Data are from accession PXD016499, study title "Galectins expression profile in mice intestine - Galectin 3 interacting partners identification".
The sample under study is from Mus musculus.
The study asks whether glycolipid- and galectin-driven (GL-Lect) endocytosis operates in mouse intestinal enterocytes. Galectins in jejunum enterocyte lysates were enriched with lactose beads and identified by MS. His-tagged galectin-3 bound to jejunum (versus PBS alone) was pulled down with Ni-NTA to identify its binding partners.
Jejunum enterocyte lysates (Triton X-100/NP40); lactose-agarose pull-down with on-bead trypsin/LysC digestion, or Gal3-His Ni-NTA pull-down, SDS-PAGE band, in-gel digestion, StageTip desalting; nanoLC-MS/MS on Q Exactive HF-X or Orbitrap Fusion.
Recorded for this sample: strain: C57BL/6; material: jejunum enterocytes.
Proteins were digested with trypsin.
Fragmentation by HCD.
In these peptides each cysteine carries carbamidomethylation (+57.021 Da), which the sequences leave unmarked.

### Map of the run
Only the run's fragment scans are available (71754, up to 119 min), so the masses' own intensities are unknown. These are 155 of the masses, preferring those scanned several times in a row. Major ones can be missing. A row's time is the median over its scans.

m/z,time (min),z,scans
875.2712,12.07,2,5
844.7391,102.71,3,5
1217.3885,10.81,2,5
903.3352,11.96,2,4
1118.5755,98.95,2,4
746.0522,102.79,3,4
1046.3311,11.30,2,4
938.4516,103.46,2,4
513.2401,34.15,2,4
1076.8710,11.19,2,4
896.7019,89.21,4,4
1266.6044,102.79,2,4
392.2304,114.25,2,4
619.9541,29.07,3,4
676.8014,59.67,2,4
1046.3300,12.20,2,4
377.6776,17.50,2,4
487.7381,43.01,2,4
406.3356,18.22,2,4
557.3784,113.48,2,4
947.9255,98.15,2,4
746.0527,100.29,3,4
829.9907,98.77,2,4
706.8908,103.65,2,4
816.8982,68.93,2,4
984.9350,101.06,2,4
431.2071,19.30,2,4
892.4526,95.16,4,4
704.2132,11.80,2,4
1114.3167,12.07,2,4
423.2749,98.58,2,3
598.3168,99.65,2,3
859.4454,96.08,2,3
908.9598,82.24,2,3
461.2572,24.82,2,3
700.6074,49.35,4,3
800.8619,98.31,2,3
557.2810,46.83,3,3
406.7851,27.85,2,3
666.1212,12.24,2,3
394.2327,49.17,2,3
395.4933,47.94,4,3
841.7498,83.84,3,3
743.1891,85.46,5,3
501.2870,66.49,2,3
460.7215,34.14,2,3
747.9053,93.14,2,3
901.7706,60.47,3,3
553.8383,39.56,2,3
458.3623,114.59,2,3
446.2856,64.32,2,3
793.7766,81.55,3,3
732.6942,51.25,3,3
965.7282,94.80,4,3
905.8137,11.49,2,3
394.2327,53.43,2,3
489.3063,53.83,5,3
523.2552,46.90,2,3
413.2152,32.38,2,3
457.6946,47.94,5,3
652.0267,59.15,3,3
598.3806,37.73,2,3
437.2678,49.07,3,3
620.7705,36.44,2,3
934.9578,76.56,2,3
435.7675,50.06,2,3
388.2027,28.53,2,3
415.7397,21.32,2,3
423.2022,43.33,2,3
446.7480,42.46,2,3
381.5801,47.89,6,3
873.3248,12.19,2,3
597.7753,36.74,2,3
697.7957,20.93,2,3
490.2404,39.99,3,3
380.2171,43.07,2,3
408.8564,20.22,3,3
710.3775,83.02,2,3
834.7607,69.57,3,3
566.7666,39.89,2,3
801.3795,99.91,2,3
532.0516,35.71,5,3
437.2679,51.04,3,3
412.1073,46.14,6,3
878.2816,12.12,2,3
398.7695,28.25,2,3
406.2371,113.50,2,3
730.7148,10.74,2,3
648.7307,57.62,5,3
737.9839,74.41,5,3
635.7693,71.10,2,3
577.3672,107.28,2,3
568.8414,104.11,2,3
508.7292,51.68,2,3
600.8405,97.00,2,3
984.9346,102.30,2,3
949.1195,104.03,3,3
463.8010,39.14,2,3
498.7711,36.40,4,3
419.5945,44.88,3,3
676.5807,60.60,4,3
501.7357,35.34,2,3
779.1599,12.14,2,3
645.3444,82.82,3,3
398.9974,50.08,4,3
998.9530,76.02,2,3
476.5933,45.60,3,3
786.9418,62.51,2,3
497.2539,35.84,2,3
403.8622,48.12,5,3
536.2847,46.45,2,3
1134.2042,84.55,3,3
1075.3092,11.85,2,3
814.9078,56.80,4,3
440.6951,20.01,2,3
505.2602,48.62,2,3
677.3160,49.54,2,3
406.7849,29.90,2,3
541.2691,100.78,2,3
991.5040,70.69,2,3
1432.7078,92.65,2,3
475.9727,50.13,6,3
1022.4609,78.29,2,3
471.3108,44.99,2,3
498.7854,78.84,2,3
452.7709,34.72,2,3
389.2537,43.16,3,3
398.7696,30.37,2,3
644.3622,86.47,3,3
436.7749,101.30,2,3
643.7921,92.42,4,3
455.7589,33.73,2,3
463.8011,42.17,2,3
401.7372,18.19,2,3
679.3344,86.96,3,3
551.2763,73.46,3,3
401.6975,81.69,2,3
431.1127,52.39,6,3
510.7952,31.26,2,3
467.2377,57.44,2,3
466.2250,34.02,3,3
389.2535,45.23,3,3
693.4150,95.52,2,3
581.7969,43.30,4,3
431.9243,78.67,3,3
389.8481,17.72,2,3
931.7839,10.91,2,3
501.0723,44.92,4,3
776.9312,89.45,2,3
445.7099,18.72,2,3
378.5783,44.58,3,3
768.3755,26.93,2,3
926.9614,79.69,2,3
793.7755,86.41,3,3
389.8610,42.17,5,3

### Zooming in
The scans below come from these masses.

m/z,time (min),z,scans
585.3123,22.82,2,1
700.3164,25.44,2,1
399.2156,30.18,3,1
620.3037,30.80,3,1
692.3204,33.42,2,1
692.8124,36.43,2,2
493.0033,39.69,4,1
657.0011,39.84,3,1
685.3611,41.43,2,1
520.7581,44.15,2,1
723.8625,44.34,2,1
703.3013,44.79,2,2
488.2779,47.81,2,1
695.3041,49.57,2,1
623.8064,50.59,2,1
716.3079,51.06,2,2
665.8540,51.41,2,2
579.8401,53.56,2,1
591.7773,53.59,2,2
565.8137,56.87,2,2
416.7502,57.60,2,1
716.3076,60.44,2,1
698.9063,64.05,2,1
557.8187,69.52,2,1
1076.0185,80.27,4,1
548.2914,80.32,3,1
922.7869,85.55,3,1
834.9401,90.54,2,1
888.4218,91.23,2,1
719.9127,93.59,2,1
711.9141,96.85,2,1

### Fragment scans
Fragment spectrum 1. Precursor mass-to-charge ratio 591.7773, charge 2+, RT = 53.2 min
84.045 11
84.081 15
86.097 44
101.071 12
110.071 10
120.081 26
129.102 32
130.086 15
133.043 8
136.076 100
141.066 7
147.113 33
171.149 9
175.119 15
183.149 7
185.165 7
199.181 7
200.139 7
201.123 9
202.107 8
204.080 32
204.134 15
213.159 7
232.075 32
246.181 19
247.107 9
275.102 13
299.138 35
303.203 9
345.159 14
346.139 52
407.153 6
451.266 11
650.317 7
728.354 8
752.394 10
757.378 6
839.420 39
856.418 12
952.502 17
Fragment matches:
84.045	imm(Q-NH3)
84.081	imm(K-NH3)
101.071	imm(Q)
120.081	imm(F)
129.102	y1-H2O
130.086	y1-NH3
136.076	imm(Y)
147.113	y1
204.134	y2
299.138	a2
303.203	y3
407.153	int(YQD)
728.354	y6
856.418	y7
Top hit: YYQDYFVGK (confidence 99%)

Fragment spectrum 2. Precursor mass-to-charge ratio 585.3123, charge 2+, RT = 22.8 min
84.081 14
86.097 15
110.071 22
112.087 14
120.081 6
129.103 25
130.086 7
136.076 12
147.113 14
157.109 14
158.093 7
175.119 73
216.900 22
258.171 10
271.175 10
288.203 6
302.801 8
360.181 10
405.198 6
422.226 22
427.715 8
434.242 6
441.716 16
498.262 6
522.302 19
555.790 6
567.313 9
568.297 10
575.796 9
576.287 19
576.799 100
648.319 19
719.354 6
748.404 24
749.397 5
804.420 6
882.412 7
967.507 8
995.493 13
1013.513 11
Fragment matches:
86.097	imm(L/I)
110.071	imm(H)
112.087	imm(R-NH3)
136.076	imm(Y)
157.109	y1-H2O
158.093	y1-NH3
175.119	y1
271.175	y2-NH3
288.203	y2
360.181	b7(2+)
405.198	b4-NH3
422.226	b4
434.242	y3-NH3
441.716	b8(2+)
498.262	b9(2+)
522.302	y4
576.799	precursor-NH3(2+)
648.319	b6
719.354	b7
748.404	y6
882.412	b8
967.507	a9
995.493	b9
1013.513	y9
Top hit: RGAHPEAYLR (confidence 99%)

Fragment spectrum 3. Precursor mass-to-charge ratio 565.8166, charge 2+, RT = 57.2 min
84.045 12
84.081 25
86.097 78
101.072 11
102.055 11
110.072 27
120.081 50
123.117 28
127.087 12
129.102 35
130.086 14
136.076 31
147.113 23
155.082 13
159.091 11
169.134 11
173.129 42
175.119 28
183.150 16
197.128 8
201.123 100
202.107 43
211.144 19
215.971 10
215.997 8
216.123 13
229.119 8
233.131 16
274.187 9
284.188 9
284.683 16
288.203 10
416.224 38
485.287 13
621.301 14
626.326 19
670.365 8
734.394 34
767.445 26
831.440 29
Fragment matches:
84.045	imm(E-H2O)
86.097	imm(L/I)
102.055	imm(E)
169.134	int(VP-CO)
173.129	a2
175.119	y1
183.150	int(PL-CO)
197.128	int(VP)
201.123	b2
211.144	int(PL)
229.119	int(EV)
274.187	y2
416.224	y7(2+)
621.301	y5
734.394	y6
767.445	y7-CH4SO
831.440	y7
Top hit: SLVPLM[Oxidation]AEVR (confidence 99%)

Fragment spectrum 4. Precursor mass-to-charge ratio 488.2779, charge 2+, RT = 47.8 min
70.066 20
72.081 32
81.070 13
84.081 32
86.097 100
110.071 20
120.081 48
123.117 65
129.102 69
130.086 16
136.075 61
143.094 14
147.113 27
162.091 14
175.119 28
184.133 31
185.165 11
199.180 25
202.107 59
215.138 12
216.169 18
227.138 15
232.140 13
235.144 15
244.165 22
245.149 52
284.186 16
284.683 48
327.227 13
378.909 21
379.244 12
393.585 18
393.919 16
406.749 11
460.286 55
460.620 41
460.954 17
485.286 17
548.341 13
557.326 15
Fragment matches:
70.066	imm(P)
72.081	imm(V)
84.081	imm(K-NH3)
86.097	imm(L/I)
129.102	a2
130.086	y1-NH3
136.075	imm(Y)
147.113	y1
227.138	y2-NH3
244.165	y2
557.326	y5
Top hit: GVYVIEAPK (confidence 90%)

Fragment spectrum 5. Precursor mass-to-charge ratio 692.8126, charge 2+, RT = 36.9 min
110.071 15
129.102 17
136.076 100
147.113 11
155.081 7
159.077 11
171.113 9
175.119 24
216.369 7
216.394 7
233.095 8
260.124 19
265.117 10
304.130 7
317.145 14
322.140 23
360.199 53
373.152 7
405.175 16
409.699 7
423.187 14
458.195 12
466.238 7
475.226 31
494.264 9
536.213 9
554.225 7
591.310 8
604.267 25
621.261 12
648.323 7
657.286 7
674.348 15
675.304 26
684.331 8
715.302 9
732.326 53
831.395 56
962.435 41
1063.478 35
Fragment matches:
136.076	imm(Y)
159.077	b2
175.119	y1
233.095	int(TM)
265.117	int(YT)
304.130	b3-H2O
322.140	b3
360.199	y3
405.175	b4-H2O
423.187	b4
458.195	y4-NH3
475.226	y4
536.213	b5-H2O
554.225	b5
604.267	y5
715.302	y6-NH3
732.326	y6
831.395	y7
962.435	y8
1063.478	y9
Top hit: TGYTMVQEN[Deamidated]GQR (confidence 99%)

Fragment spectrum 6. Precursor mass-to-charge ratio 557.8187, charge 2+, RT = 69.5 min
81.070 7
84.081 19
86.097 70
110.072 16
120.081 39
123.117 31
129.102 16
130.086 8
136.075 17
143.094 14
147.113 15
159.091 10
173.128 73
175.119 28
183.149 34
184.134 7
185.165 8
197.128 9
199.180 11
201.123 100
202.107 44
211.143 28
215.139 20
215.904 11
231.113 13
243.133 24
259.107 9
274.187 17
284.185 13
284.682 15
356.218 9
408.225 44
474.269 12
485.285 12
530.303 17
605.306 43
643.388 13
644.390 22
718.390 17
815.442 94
Relative to scan 3, the neutral mass is about 16.00 Da lighter. Recurring here: that scan's b2, y1 and y2. Moved by the same mass, divided by the ion's charge: scan 3's y5 to 605.306, y6 to 718.390, y7 to 815.442, y7(2+) to 408.225.
Fragment matches:
86.097	imm(L/I)
173.128	a2
175.119	y1
183.149	int(PL-CO)
197.128	int(VP)
201.123	b2
211.143	int(PL)
274.187	y2
408.225	y7(2+)
474.269	y4
605.306	y5
718.390	y6
815.442	y7
Top hit: SLVPLMAEVR (confidence 99%)

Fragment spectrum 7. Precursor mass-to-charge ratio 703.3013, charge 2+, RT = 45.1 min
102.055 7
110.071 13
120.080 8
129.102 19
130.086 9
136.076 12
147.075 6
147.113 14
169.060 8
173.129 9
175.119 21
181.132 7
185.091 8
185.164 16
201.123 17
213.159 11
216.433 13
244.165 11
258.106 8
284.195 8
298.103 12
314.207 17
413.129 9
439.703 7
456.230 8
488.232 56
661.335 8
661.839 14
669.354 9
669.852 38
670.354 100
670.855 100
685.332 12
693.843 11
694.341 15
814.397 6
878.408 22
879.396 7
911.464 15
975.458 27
Fragment matches:
102.055	a1
120.080	imm(F)
129.102	y1-H2O
130.086	y1-NH3
147.113	y1
169.060	b2-H2O
244.165	y2
298.103	b3-H2O
413.129	b4-H2O
439.703	y8(2+)
488.232	y9(2+)
878.408	y8
911.464	y9-CH4SO
975.458	y9
Top hit: EGEDPPDGFM[Oxidation]APK (confidence 90%)

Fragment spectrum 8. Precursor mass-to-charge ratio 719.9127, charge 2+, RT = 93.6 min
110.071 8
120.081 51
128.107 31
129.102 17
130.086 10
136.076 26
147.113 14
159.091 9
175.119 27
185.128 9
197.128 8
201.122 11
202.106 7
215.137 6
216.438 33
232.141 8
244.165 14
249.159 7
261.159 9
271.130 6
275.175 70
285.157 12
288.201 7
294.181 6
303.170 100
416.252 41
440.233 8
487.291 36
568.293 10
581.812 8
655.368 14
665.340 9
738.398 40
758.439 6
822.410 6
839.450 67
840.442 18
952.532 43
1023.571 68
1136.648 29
Fragment matches:
110.071	imm(H)
120.081	imm(F)
128.107	a1
175.119	y1
185.128	int(IA)
197.128	int(LT-H2O)
215.137	int(LT)
232.141	y2
261.159	int(FI)
275.175	a2
285.157	b2-H2O
303.170	b2
416.252	b3
440.233	y4
487.291	b4
568.293	y5
738.398	y7
758.439	b7
822.410	y8-NH3
839.450	y8
952.532	y9
1023.571	y10
1136.648	b10
Top hit: [Acetyl]-LFIALTGLQHAGR (confidence 85%)

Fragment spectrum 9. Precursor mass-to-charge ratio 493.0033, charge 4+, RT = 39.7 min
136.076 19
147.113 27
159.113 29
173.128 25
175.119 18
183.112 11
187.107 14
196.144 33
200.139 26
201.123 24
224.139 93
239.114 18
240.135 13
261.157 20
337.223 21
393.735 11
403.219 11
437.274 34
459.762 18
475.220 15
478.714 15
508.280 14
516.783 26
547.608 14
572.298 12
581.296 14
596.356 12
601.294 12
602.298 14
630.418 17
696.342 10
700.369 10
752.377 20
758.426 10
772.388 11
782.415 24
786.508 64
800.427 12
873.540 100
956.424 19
Fragment matches:
136.076	imm(Y)
147.113	y1
187.107	y2-NH3
200.139	a2
261.157	y3
403.219	y7(2+)
459.762	y8(2+)
516.783	y9(2+)
547.608	y14(3+)
572.298	y10-NH3(2+)
581.296	y15(3+)
752.377	y13(2+)
Top hit: NLTHIDDQNLRPYQGGK (confidence 99%)

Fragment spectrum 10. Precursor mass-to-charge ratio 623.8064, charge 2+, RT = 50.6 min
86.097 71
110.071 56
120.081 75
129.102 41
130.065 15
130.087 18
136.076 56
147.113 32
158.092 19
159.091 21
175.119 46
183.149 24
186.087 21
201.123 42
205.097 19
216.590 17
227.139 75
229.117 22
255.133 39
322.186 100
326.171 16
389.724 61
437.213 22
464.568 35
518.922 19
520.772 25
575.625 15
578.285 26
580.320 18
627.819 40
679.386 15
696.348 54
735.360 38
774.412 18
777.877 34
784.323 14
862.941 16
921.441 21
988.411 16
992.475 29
Fragment matches:
86.097	imm(L/I)
158.092	y1-NH3
159.091	imm(W)
175.119	y1
227.139	a2
255.133	b2
326.171	b3
735.360	y6
921.441	y7
992.475	y8
Top hit: [Delta:H(2)C(2)]-DIAWTEDSKR (confidence 25%)

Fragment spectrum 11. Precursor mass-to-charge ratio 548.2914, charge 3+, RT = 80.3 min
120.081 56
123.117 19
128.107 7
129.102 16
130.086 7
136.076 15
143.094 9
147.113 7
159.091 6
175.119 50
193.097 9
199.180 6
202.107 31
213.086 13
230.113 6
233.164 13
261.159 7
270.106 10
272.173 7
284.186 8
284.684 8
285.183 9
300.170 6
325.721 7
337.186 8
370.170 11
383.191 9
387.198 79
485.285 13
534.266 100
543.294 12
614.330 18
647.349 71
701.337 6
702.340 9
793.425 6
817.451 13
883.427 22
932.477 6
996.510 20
Fragment matches:
120.081	imm(F)
159.091	imm(W)
175.119	y1
213.086	int(PD)
233.164	int(IF-CO)
261.159	int(IF)
270.106	int(PDG)
272.173	int(WL-CO)
300.170	int(WL)
370.170	y3-NH3
383.191	int(PDGL)
387.198	y3
534.266	y4
543.294	b4
614.330	b5
647.349	y5
817.451	y7
883.427	b8
932.477	y8
996.510	b9
Top hit: DKWLAPDGLIFPDR (confidence 98%)

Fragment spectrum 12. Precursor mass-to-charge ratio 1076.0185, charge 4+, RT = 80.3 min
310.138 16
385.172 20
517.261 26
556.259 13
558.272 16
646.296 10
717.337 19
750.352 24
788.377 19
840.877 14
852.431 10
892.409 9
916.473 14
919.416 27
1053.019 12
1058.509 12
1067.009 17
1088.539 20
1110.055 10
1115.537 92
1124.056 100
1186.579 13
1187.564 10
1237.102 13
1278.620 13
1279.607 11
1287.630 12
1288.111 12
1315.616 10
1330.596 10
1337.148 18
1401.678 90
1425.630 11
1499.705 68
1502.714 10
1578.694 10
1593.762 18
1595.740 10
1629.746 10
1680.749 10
Fragment matches:
385.172	int(PSEA)
517.261	y5
556.259	int(PETVE)
558.272	y11(2+)
646.296	y6
717.337	y7
750.352	y15(2+)
788.377	y8
852.431	b14(2+)
916.473	b15(2+)
919.416	y9
1053.019	b18(2+)
1088.539	b19(2+)
1115.537	y11
1124.056	b20(2+)
1186.579	y12
1237.102	b22(2+)
1278.620	b23-H2O(2+)
1287.630	b23(2+)
1315.616	y13
1337.148	b24(2+)
1401.678	b25(2+)
1499.705	y15
1593.762	b29(2+)
Top hit: RDLESLRDYVQSQLQGSEAAPETVEPSEAPVMAAEPTGDK (confidence 90%)

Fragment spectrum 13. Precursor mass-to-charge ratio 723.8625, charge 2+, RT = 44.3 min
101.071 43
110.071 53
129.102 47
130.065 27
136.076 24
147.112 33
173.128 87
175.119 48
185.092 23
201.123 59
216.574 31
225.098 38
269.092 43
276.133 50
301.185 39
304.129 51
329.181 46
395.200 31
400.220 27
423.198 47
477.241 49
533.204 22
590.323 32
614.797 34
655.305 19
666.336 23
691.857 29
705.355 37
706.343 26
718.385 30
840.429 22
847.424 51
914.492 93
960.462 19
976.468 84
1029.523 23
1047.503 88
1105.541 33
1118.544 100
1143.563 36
Fragment matches:
101.071	imm(Q)
173.128	a2
175.119	y1
201.123	b2
301.185	a3
329.181	b3
400.220	b4
477.241	y4
590.323	y5
614.797	y11-H2O(2+)
718.385	y6
847.424	y7
976.468	y8
1047.503	y9
1118.544	y10
Top hit: SLQAAEEQLSQSR (confidence 99%)

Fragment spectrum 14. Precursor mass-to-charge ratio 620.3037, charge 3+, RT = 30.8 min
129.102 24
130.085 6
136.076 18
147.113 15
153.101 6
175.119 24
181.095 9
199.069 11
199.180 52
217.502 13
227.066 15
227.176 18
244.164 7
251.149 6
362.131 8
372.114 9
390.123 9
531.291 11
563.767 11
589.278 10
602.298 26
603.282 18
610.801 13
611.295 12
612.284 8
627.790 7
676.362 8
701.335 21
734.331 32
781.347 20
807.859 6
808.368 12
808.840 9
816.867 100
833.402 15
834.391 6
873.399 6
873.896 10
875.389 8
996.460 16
Fragment matches:
175.119	y1
199.180	a2
227.176	b2
531.291	y4
563.767	y10(2+)
627.790	y11(2+)
701.335	y12(2+)
781.347	y13(2+)
807.859	y14-H2O(2+)
808.368	y14-NH3(2+)
816.867	y14(2+)
834.391	b15-NH3(2+)
873.399	y15(2+)
873.896	y15(2+) iso1
Top hit: LIACFQGQHGTDAERR (confidence 99%)

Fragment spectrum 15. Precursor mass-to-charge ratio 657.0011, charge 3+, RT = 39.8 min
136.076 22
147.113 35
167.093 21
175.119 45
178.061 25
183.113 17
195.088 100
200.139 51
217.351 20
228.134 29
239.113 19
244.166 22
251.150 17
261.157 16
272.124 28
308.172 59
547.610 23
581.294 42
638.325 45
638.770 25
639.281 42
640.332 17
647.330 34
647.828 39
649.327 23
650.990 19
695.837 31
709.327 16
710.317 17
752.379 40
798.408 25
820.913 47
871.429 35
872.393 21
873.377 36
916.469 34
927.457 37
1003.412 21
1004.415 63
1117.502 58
Same neutral mass as scan 9, at another charge and at about the same time. Recurring here: that scan's y1, y3, y13(2+), y14(3+) and y15(3+).
Fragment matches:
136.076	imm(Y)
147.113	y1
200.139	a2
228.134	b2
261.157	y3
547.610	y14(3+)
581.294	y15(3+)
638.325	y11(2+)
649.327	y6
695.837	y12(2+)
752.379	y13(2+)
820.913	y14(2+)
871.429	y15(2+)
Top hit: NLTHIDDQNLRPYQGGK (confidence 99%)

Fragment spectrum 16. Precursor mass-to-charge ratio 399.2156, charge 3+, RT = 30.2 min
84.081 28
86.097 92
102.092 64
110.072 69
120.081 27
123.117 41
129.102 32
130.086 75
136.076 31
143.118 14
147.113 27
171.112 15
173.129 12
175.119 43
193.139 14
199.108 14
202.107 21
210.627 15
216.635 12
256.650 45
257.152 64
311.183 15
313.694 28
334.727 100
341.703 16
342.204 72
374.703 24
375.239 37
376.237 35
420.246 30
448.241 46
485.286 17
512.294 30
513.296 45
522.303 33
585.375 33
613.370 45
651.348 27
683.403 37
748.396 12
Relative to scan 2, the neutral mass is about 26.01 Da heavier. The peaks in common include that scan's y1, y4 and y6. Shifted by that mass: scan 2's b4 to 448.241.
Fragment matches:
86.097	imm(L/I)
110.072	imm(H)
136.076	imm(Y)
175.119	y1
311.183	b3
374.703	y6(2+)
420.246	a4
448.241	b4
522.303	y4
651.348	y5
748.396	y6
Top hit: [Delta:H(2)C(2)]-RGAHPEAYLR (confidence 70%)

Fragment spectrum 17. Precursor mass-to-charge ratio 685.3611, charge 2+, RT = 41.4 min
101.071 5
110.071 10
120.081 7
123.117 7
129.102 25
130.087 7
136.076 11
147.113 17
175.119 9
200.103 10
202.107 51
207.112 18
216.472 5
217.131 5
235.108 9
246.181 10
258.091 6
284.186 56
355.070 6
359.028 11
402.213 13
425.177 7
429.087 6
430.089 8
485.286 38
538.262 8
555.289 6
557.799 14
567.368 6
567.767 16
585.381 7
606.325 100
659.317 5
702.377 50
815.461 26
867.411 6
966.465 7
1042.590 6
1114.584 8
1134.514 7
Fragment matches:
129.102	y1-H2O
130.087	y1-NH3
147.113	y1
246.181	y2
557.799	y11(2+)
606.325	y12(2+)
1114.584	y11
Top hit: SAPPCASPTVGVVK (confidence 90%)
Apparently also in the isolation window: GAAQNIIPASTGAAK [z=2] - b3 200.103, b6 555.289, y8 702.377, y9 815.461, y11 1042.590

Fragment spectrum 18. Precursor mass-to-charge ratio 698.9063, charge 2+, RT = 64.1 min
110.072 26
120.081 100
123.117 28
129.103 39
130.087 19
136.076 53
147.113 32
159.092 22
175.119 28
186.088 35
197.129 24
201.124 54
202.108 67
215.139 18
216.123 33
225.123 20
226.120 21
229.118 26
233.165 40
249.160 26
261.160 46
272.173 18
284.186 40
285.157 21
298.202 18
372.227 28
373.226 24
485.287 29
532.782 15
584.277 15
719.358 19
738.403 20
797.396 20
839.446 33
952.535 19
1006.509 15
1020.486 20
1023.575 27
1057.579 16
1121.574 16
Against scan 8, this peptide measures about 42.01 Da lighter. The peaks in common include that scan's y1, y7, y8, y9 and y10. Shifted by that mass: that scan's b2 to 261.160.
Fragment matches:
110.072	imm(H)
120.081	imm(F)
175.119	y1
233.165	a2
261.160	b2
738.403	y7
839.446	y8
952.535	y9
1023.575	y10
Top hit: LFIALTGLQHAGR (confidence 99%)

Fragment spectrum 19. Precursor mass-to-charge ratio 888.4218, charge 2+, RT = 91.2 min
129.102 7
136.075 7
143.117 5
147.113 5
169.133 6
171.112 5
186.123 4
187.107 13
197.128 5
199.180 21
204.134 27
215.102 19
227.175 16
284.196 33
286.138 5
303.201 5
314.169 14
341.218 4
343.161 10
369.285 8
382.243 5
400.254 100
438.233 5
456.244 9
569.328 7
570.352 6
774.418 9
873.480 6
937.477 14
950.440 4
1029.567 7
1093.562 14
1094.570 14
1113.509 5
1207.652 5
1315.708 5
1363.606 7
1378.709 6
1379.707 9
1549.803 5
Fragment matches:
129.102	y1-H2O
136.075	imm(Y)
147.113	y1
187.107	a2
215.102	b2
314.169	b3
950.440	y7
1113.509	y8
1363.606	y10
Top hit: DVVVSYYYFYQMAK (confidence 90%)
Apparently also in the isolation window: ILGLGDLGVYGM[Oxidation]GIPVGK [z=2] - y2 204.134, b2 227.175, b3 284.196, y3 303.201, y4 400.254, b6 569.328, y8 774.418, y9 937.477, y11 1093.562, y14 1378.709

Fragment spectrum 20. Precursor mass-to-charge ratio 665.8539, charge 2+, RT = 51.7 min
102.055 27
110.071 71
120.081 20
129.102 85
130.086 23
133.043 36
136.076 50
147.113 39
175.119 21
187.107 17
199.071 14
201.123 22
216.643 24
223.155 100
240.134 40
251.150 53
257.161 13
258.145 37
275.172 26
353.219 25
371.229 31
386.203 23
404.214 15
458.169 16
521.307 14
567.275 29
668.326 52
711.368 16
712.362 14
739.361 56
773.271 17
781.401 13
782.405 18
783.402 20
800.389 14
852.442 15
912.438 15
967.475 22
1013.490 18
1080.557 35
Fragment matches:
102.055	imm(E)
110.071	imm(H)
120.081	imm(F)
129.102	y1-H2O
130.086	y1-NH3
147.113	y1
201.123	y2-NH3
223.155	a2
251.150	b2
800.389	b7
1080.557	y10
Top hit: HISDTVFLEAAK (confidence 90%)
Apparently also in the isolation window: EKLPACEAEDLATYEQK [z=3] - b2 258.145, y2 275.172, b3 371.229, y3 404.214, y4 567.275, y5 668.326, y6 739.361, y7 852.442, y8 967.475

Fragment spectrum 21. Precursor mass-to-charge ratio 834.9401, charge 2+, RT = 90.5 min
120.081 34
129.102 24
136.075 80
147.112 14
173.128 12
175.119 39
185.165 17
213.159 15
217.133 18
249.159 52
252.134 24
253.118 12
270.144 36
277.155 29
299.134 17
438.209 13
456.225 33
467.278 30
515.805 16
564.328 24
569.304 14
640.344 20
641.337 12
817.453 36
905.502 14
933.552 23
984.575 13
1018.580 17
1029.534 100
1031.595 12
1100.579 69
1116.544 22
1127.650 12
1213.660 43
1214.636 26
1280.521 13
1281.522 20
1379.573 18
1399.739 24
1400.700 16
Fragment matches:
120.081	imm(F)
175.119	y1
252.134	b2-H2O
253.118	b2-NH3
270.144	b2
438.209	b3-H2O
456.225	b3
569.304	b4
640.344	b5
817.453	y7
1029.534	y9
1100.579	y10
1213.660	y11
1399.739	y12
Top hit: [Delta:H(2)C(2)]-DKWLAPDGLIFPDR (confidence 35%)

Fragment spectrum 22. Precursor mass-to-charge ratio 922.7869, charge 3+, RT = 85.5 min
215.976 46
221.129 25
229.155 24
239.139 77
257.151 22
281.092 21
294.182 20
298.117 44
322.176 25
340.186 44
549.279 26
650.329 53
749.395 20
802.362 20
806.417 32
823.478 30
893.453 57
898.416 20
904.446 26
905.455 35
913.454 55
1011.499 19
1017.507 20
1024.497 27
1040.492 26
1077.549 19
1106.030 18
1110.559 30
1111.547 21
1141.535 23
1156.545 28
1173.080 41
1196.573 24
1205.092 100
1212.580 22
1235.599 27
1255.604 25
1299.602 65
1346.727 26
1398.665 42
Fragment matches:
229.155	a2
239.139	b2-H2O
257.151	b2
340.186	b3-H2O
549.279	y4
650.329	y5
749.395	y6
806.417	y7
893.453	y8
1024.497	y19(2+)
1040.492	y9
1106.030	y20(2+)
1141.535	y10
1156.545	y21(2+)
1173.080	y22-CH4SO(2+)
1196.573	y22-NH3(2+)
1205.092	y22(2+)
1212.580	y11
1235.599	y12-CH4SO
1255.604	b11
1299.602	y12
1398.665	y13
Top hit: [Acetyl]-LTTPTYGDLNHLVSATM[Oxidation]SGVTTCLR (confidence 90%)

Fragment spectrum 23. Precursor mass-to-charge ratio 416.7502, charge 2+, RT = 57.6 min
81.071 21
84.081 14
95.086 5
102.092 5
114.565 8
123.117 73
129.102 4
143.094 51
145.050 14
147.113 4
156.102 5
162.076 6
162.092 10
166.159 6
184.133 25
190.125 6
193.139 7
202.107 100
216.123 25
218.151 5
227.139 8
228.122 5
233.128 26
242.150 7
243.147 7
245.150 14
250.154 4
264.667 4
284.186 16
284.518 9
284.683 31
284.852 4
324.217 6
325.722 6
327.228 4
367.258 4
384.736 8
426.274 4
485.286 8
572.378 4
Fragment matches:
84.081	imm(K-NH3)
129.102	y1-H2O
147.113	y1
218.151	y2
233.128	a2
572.378	y6
Top hit: [Delta:H(2)C(2)]-AYGLALAK (confidence 35%)

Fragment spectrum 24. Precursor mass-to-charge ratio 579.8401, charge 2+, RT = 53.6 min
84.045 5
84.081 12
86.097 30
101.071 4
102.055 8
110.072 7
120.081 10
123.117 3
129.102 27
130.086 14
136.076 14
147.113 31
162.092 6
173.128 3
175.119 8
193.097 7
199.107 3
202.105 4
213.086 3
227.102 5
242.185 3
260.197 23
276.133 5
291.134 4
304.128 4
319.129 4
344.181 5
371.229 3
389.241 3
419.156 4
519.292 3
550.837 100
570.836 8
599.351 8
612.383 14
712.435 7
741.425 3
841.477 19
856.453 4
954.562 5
Fragment matches:
84.045	imm(E-H2O)
84.081	imm(K-NH3)
86.097	imm(L/I)
101.071	imm(Q)
102.055	imm(E)
129.102	y1-H2O
130.086	y1-NH3
147.113	y1
242.185	b2
371.229	b3
570.836	precursor-H2O(2+)
741.425	b6
Top hit: KIEEQLTLGK (confidence 90%)

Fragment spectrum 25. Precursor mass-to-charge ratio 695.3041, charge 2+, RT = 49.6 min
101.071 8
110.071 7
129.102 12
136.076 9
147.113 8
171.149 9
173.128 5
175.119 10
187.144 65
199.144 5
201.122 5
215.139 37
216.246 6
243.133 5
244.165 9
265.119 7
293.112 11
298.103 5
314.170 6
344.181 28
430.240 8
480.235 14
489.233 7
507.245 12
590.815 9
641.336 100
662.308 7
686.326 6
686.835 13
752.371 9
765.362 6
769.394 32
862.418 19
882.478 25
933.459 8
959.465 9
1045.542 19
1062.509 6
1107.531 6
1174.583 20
Relative to scan 7, this peptide measures about 15.99 Da lighter. Recurring here: that scan's y1 and y2. Shifted by that mass, divided by the ion's charge: that scan's y8 to 862.418, y9 to 959.465, y9(2+) to 480.235.
Fragment matches:
129.102	y1-H2O
147.113	y1
244.165	y2
298.103	b3-H2O
480.235	y9(2+)
765.362	y7
862.418	y8
959.465	y9
Top hit: EGEDPPDGFMAPK (confidence 90%)
Apparently also in the isolation window: TIEYLQPNPASR [z=2] - y1 175.119, b2 215.139, b3 344.181, y4 430.240, b4 507.245, y6 641.336, y7 769.394, y8 882.478, y9 1045.542, y10 1174.583

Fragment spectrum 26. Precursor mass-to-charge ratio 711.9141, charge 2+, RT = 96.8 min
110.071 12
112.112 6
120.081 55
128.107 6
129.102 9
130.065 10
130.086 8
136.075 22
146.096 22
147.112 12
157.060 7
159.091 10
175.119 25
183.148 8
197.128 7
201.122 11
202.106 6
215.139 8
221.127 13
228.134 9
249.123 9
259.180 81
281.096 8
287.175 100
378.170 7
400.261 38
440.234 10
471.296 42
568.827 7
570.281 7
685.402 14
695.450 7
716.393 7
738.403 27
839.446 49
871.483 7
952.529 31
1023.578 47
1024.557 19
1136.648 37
Compared with scan 18, this peptide measures about 26.02 Da heavier. Recurring here: scan 18's y1, y7, y8, y9 and y10. Moved by the same mass: scan 18's b2 to 287.175.
Fragment matches:
110.071	imm(H)
112.112	a1
120.081	imm(F)
175.119	y1
197.128	int(LT-H2O)
215.139	int(LT)
259.180	a2
287.175	b2
400.261	b3
440.234	y4
471.296	b4
568.827	y11(2+)
738.403	y7
839.446	y8
952.529	y9
1023.578	y10
1136.648	y11
Top hit: [Delta:H(2)C(2)]-LFIALTGLQHAGR (confidence 80%)

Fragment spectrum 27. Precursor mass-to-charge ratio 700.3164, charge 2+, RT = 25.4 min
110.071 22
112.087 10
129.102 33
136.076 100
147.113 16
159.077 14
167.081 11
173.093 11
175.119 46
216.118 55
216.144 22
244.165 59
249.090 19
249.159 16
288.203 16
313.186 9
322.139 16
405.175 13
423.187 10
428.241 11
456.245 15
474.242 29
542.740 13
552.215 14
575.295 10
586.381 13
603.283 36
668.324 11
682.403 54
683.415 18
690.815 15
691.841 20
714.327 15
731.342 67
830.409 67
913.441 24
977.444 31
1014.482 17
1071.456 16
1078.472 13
Compared with scan 5, this peptide measures about 15.01 Da heavier. Recurring here: scan 5's b2, b3, b4 and y1. Shifted by that mass: that scan's y8 to 977.444.
Fragment matches:
112.087	imm(R-NH3)
136.076	imm(Y)
159.077	b2
175.119	y1
249.090	int(TM[Oxidation])
322.139	b3
405.175	b4-H2O
423.187	b4
474.242	y4
552.215	b5-H2O
603.283	y5
731.342	y6
830.409	y7
977.444	y8
Top hit: TGYTM[Oxidation]VQENGQR (confidence 99%)

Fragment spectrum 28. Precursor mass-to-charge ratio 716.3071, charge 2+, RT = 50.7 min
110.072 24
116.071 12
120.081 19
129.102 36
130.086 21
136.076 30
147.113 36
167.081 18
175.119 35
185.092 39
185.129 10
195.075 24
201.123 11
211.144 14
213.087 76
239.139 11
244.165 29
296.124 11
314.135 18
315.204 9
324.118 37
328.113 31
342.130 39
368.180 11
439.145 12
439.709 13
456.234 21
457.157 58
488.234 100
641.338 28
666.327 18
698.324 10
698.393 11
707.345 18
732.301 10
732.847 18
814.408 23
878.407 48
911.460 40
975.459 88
Against scan 7, the neutral mass is about 26.01 Da heavier. The peaks in common include scan 7's y1, y2, y8, y8(2+), y9 and y9(2+).
Fragment matches:
120.081	imm(F)
129.102	y1-H2O
130.086	y1-NH3
147.113	y1
185.092	a2
195.075	b2-H2O
213.087	b2
244.165	y2
314.135	a3
315.204	y3
324.118	b3-H2O
342.130	b3
439.145	b4-H2O
439.709	y8(2+)
456.234	y9-CH4SO(2+)
457.157	b4
488.234	y9(2+)
666.327	y6
814.408	y8-CH4SO
878.407	y8
911.460	y9-CH4SO
975.459	y9
Top hit: [Delta:H(2)C(2)]-EGEDPPDGFM[Oxidation]APK (confidence 80%)

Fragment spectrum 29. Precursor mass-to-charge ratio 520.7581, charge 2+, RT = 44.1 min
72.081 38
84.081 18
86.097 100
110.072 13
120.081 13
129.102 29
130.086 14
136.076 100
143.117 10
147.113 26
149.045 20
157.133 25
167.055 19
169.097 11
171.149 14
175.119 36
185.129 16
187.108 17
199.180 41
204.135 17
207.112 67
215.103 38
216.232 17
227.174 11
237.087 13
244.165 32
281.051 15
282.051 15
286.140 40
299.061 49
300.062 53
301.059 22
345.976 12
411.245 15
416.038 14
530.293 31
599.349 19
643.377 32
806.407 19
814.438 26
Fragment matches:
72.081	imm(V)
84.081	imm(K-NH3)
86.097	imm(L/I)
129.102	y1-H2O
130.086	y1-NH3
136.076	imm(Y)
147.113	y1
207.112	a2
806.407	y7
Top hit: AYDATCLVK (confidence 90%)

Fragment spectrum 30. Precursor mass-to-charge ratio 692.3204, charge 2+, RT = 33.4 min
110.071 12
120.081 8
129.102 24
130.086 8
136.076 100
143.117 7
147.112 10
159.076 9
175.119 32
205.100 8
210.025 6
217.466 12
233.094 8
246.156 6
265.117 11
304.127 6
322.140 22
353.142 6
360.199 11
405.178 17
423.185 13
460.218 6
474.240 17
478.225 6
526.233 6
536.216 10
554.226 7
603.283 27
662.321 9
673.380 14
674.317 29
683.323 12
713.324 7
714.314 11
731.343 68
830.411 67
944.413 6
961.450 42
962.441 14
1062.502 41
Relative to scan 5, the neutral mass is about 0.98 Da lighter. The peaks in common include scan 5's b2, b3, b4, b5, y1 and y3. Shifted by that mass: scan 5's y4 to 474.240, y5 to 603.283, y6 to 731.343, y7 to 830.411, y8 to 961.450.
Fragment matches:
136.076	imm(Y)
159.076	b2
175.119	y1
205.100	int(TM-CO)
233.094	int(TM)
265.117	int(YT)
304.127	b3-H2O
322.140	b3
360.199	y3
405.178	b4-H2O
423.185	b4
460.218	int(TMVQ)
474.240	y4
526.233	a5
536.216	b5-H2O
554.226	b5
603.283	y5
713.324	y6-H2O
714.314	y6-NH3
731.343	y6
830.411	y7
961.450	y8
1062.502	y9
Top hit: TGYTMVQENGQR (confidence 99%)

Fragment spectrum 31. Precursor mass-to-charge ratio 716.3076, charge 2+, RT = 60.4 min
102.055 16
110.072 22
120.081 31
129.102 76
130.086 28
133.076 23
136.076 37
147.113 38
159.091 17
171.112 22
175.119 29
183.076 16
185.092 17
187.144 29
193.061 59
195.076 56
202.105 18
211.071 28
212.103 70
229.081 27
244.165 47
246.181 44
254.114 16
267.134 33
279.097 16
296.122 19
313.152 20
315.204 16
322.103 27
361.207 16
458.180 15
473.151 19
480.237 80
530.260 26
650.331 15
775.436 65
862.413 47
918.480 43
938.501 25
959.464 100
Compared with scan 25, this peptide measures about 42.01 Da heavier. Recurring here: scan 25's y1, y2, y8, y9 and y9(2+).
Fragment matches:
102.055	imm(E)
120.081	imm(F)
129.102	y1-H2O
130.086	y1-NH3
147.113	y1
211.071	b2-H2O
229.081	b2
244.165	y2
315.204	y3
473.151	b4
480.237	y9(2+)
650.331	y6
862.413	y8
959.464	y9
Top hit: [Acetyl]-EGEDPPDGFMAPK (confidence 85%)

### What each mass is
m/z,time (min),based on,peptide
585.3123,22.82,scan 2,RGAHPEAYLR
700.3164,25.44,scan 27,TGYTM[Oxidation]VQENGQR
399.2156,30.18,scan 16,[Delta:H(2)C(2)]-RGAHPEAYLR (uncertain)
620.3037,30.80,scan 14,LIACFQGQHGTDAERR
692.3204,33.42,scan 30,TGYTMVQENGQR
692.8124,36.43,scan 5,TGYTMVQEN[Deamidated]GQR
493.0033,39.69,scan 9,NLTHIDDQNLRPYQGGK
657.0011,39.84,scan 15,NLTHIDDQNLRPYQGGK
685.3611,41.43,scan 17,SAPPCASPTVGVVK
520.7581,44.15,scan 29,AYDATCLVK
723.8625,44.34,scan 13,SLQAAEEQLSQSR
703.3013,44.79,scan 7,EGEDPPDGFM[Oxidation]APK
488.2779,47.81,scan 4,GVYVIEAPK
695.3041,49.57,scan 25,EGEDPPDGFMAPK
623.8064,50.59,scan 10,[Delta:H(2)C(2)]-DIAWTEDSKR (only a guess)
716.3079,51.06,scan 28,[Delta:H(2)C(2)]-EGEDPPDGFM[Oxidation]APK (uncertain)
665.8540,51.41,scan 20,HISDTVFLEAAK
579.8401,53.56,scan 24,KIEEQLTLGK
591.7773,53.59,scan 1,YYQDYFVGK
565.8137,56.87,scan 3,SLVPLM[Oxidation]AEVR
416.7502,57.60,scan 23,[Delta:H(2)C(2)]-AYGLALAK (only a guess)
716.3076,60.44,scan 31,[Acetyl]-EGEDPPDGFMAPK
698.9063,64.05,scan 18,LFIALTGLQHAGR
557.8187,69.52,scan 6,SLVPLMAEVR
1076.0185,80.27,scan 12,RDLESLRDYVQSQLQGSEAAPETVEPSEAPVMAAEPTGDK
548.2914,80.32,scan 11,DKWLAPDGLIFPDR
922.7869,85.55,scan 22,[Acetyl]-LTTPTYGDLNHLVSATM[Oxidation]SGVTTCLR
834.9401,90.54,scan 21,[Delta:H(2)C(2)]-DKWLAPDGLIFPDR (only a guess)
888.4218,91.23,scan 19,DVVVSYYYFYQMAK
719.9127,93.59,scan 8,[Acetyl]-LFIALTGLQHAGR
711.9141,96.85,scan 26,[Delta:H(2)C(2)]-LFIALTGLQHAGR (uncertain)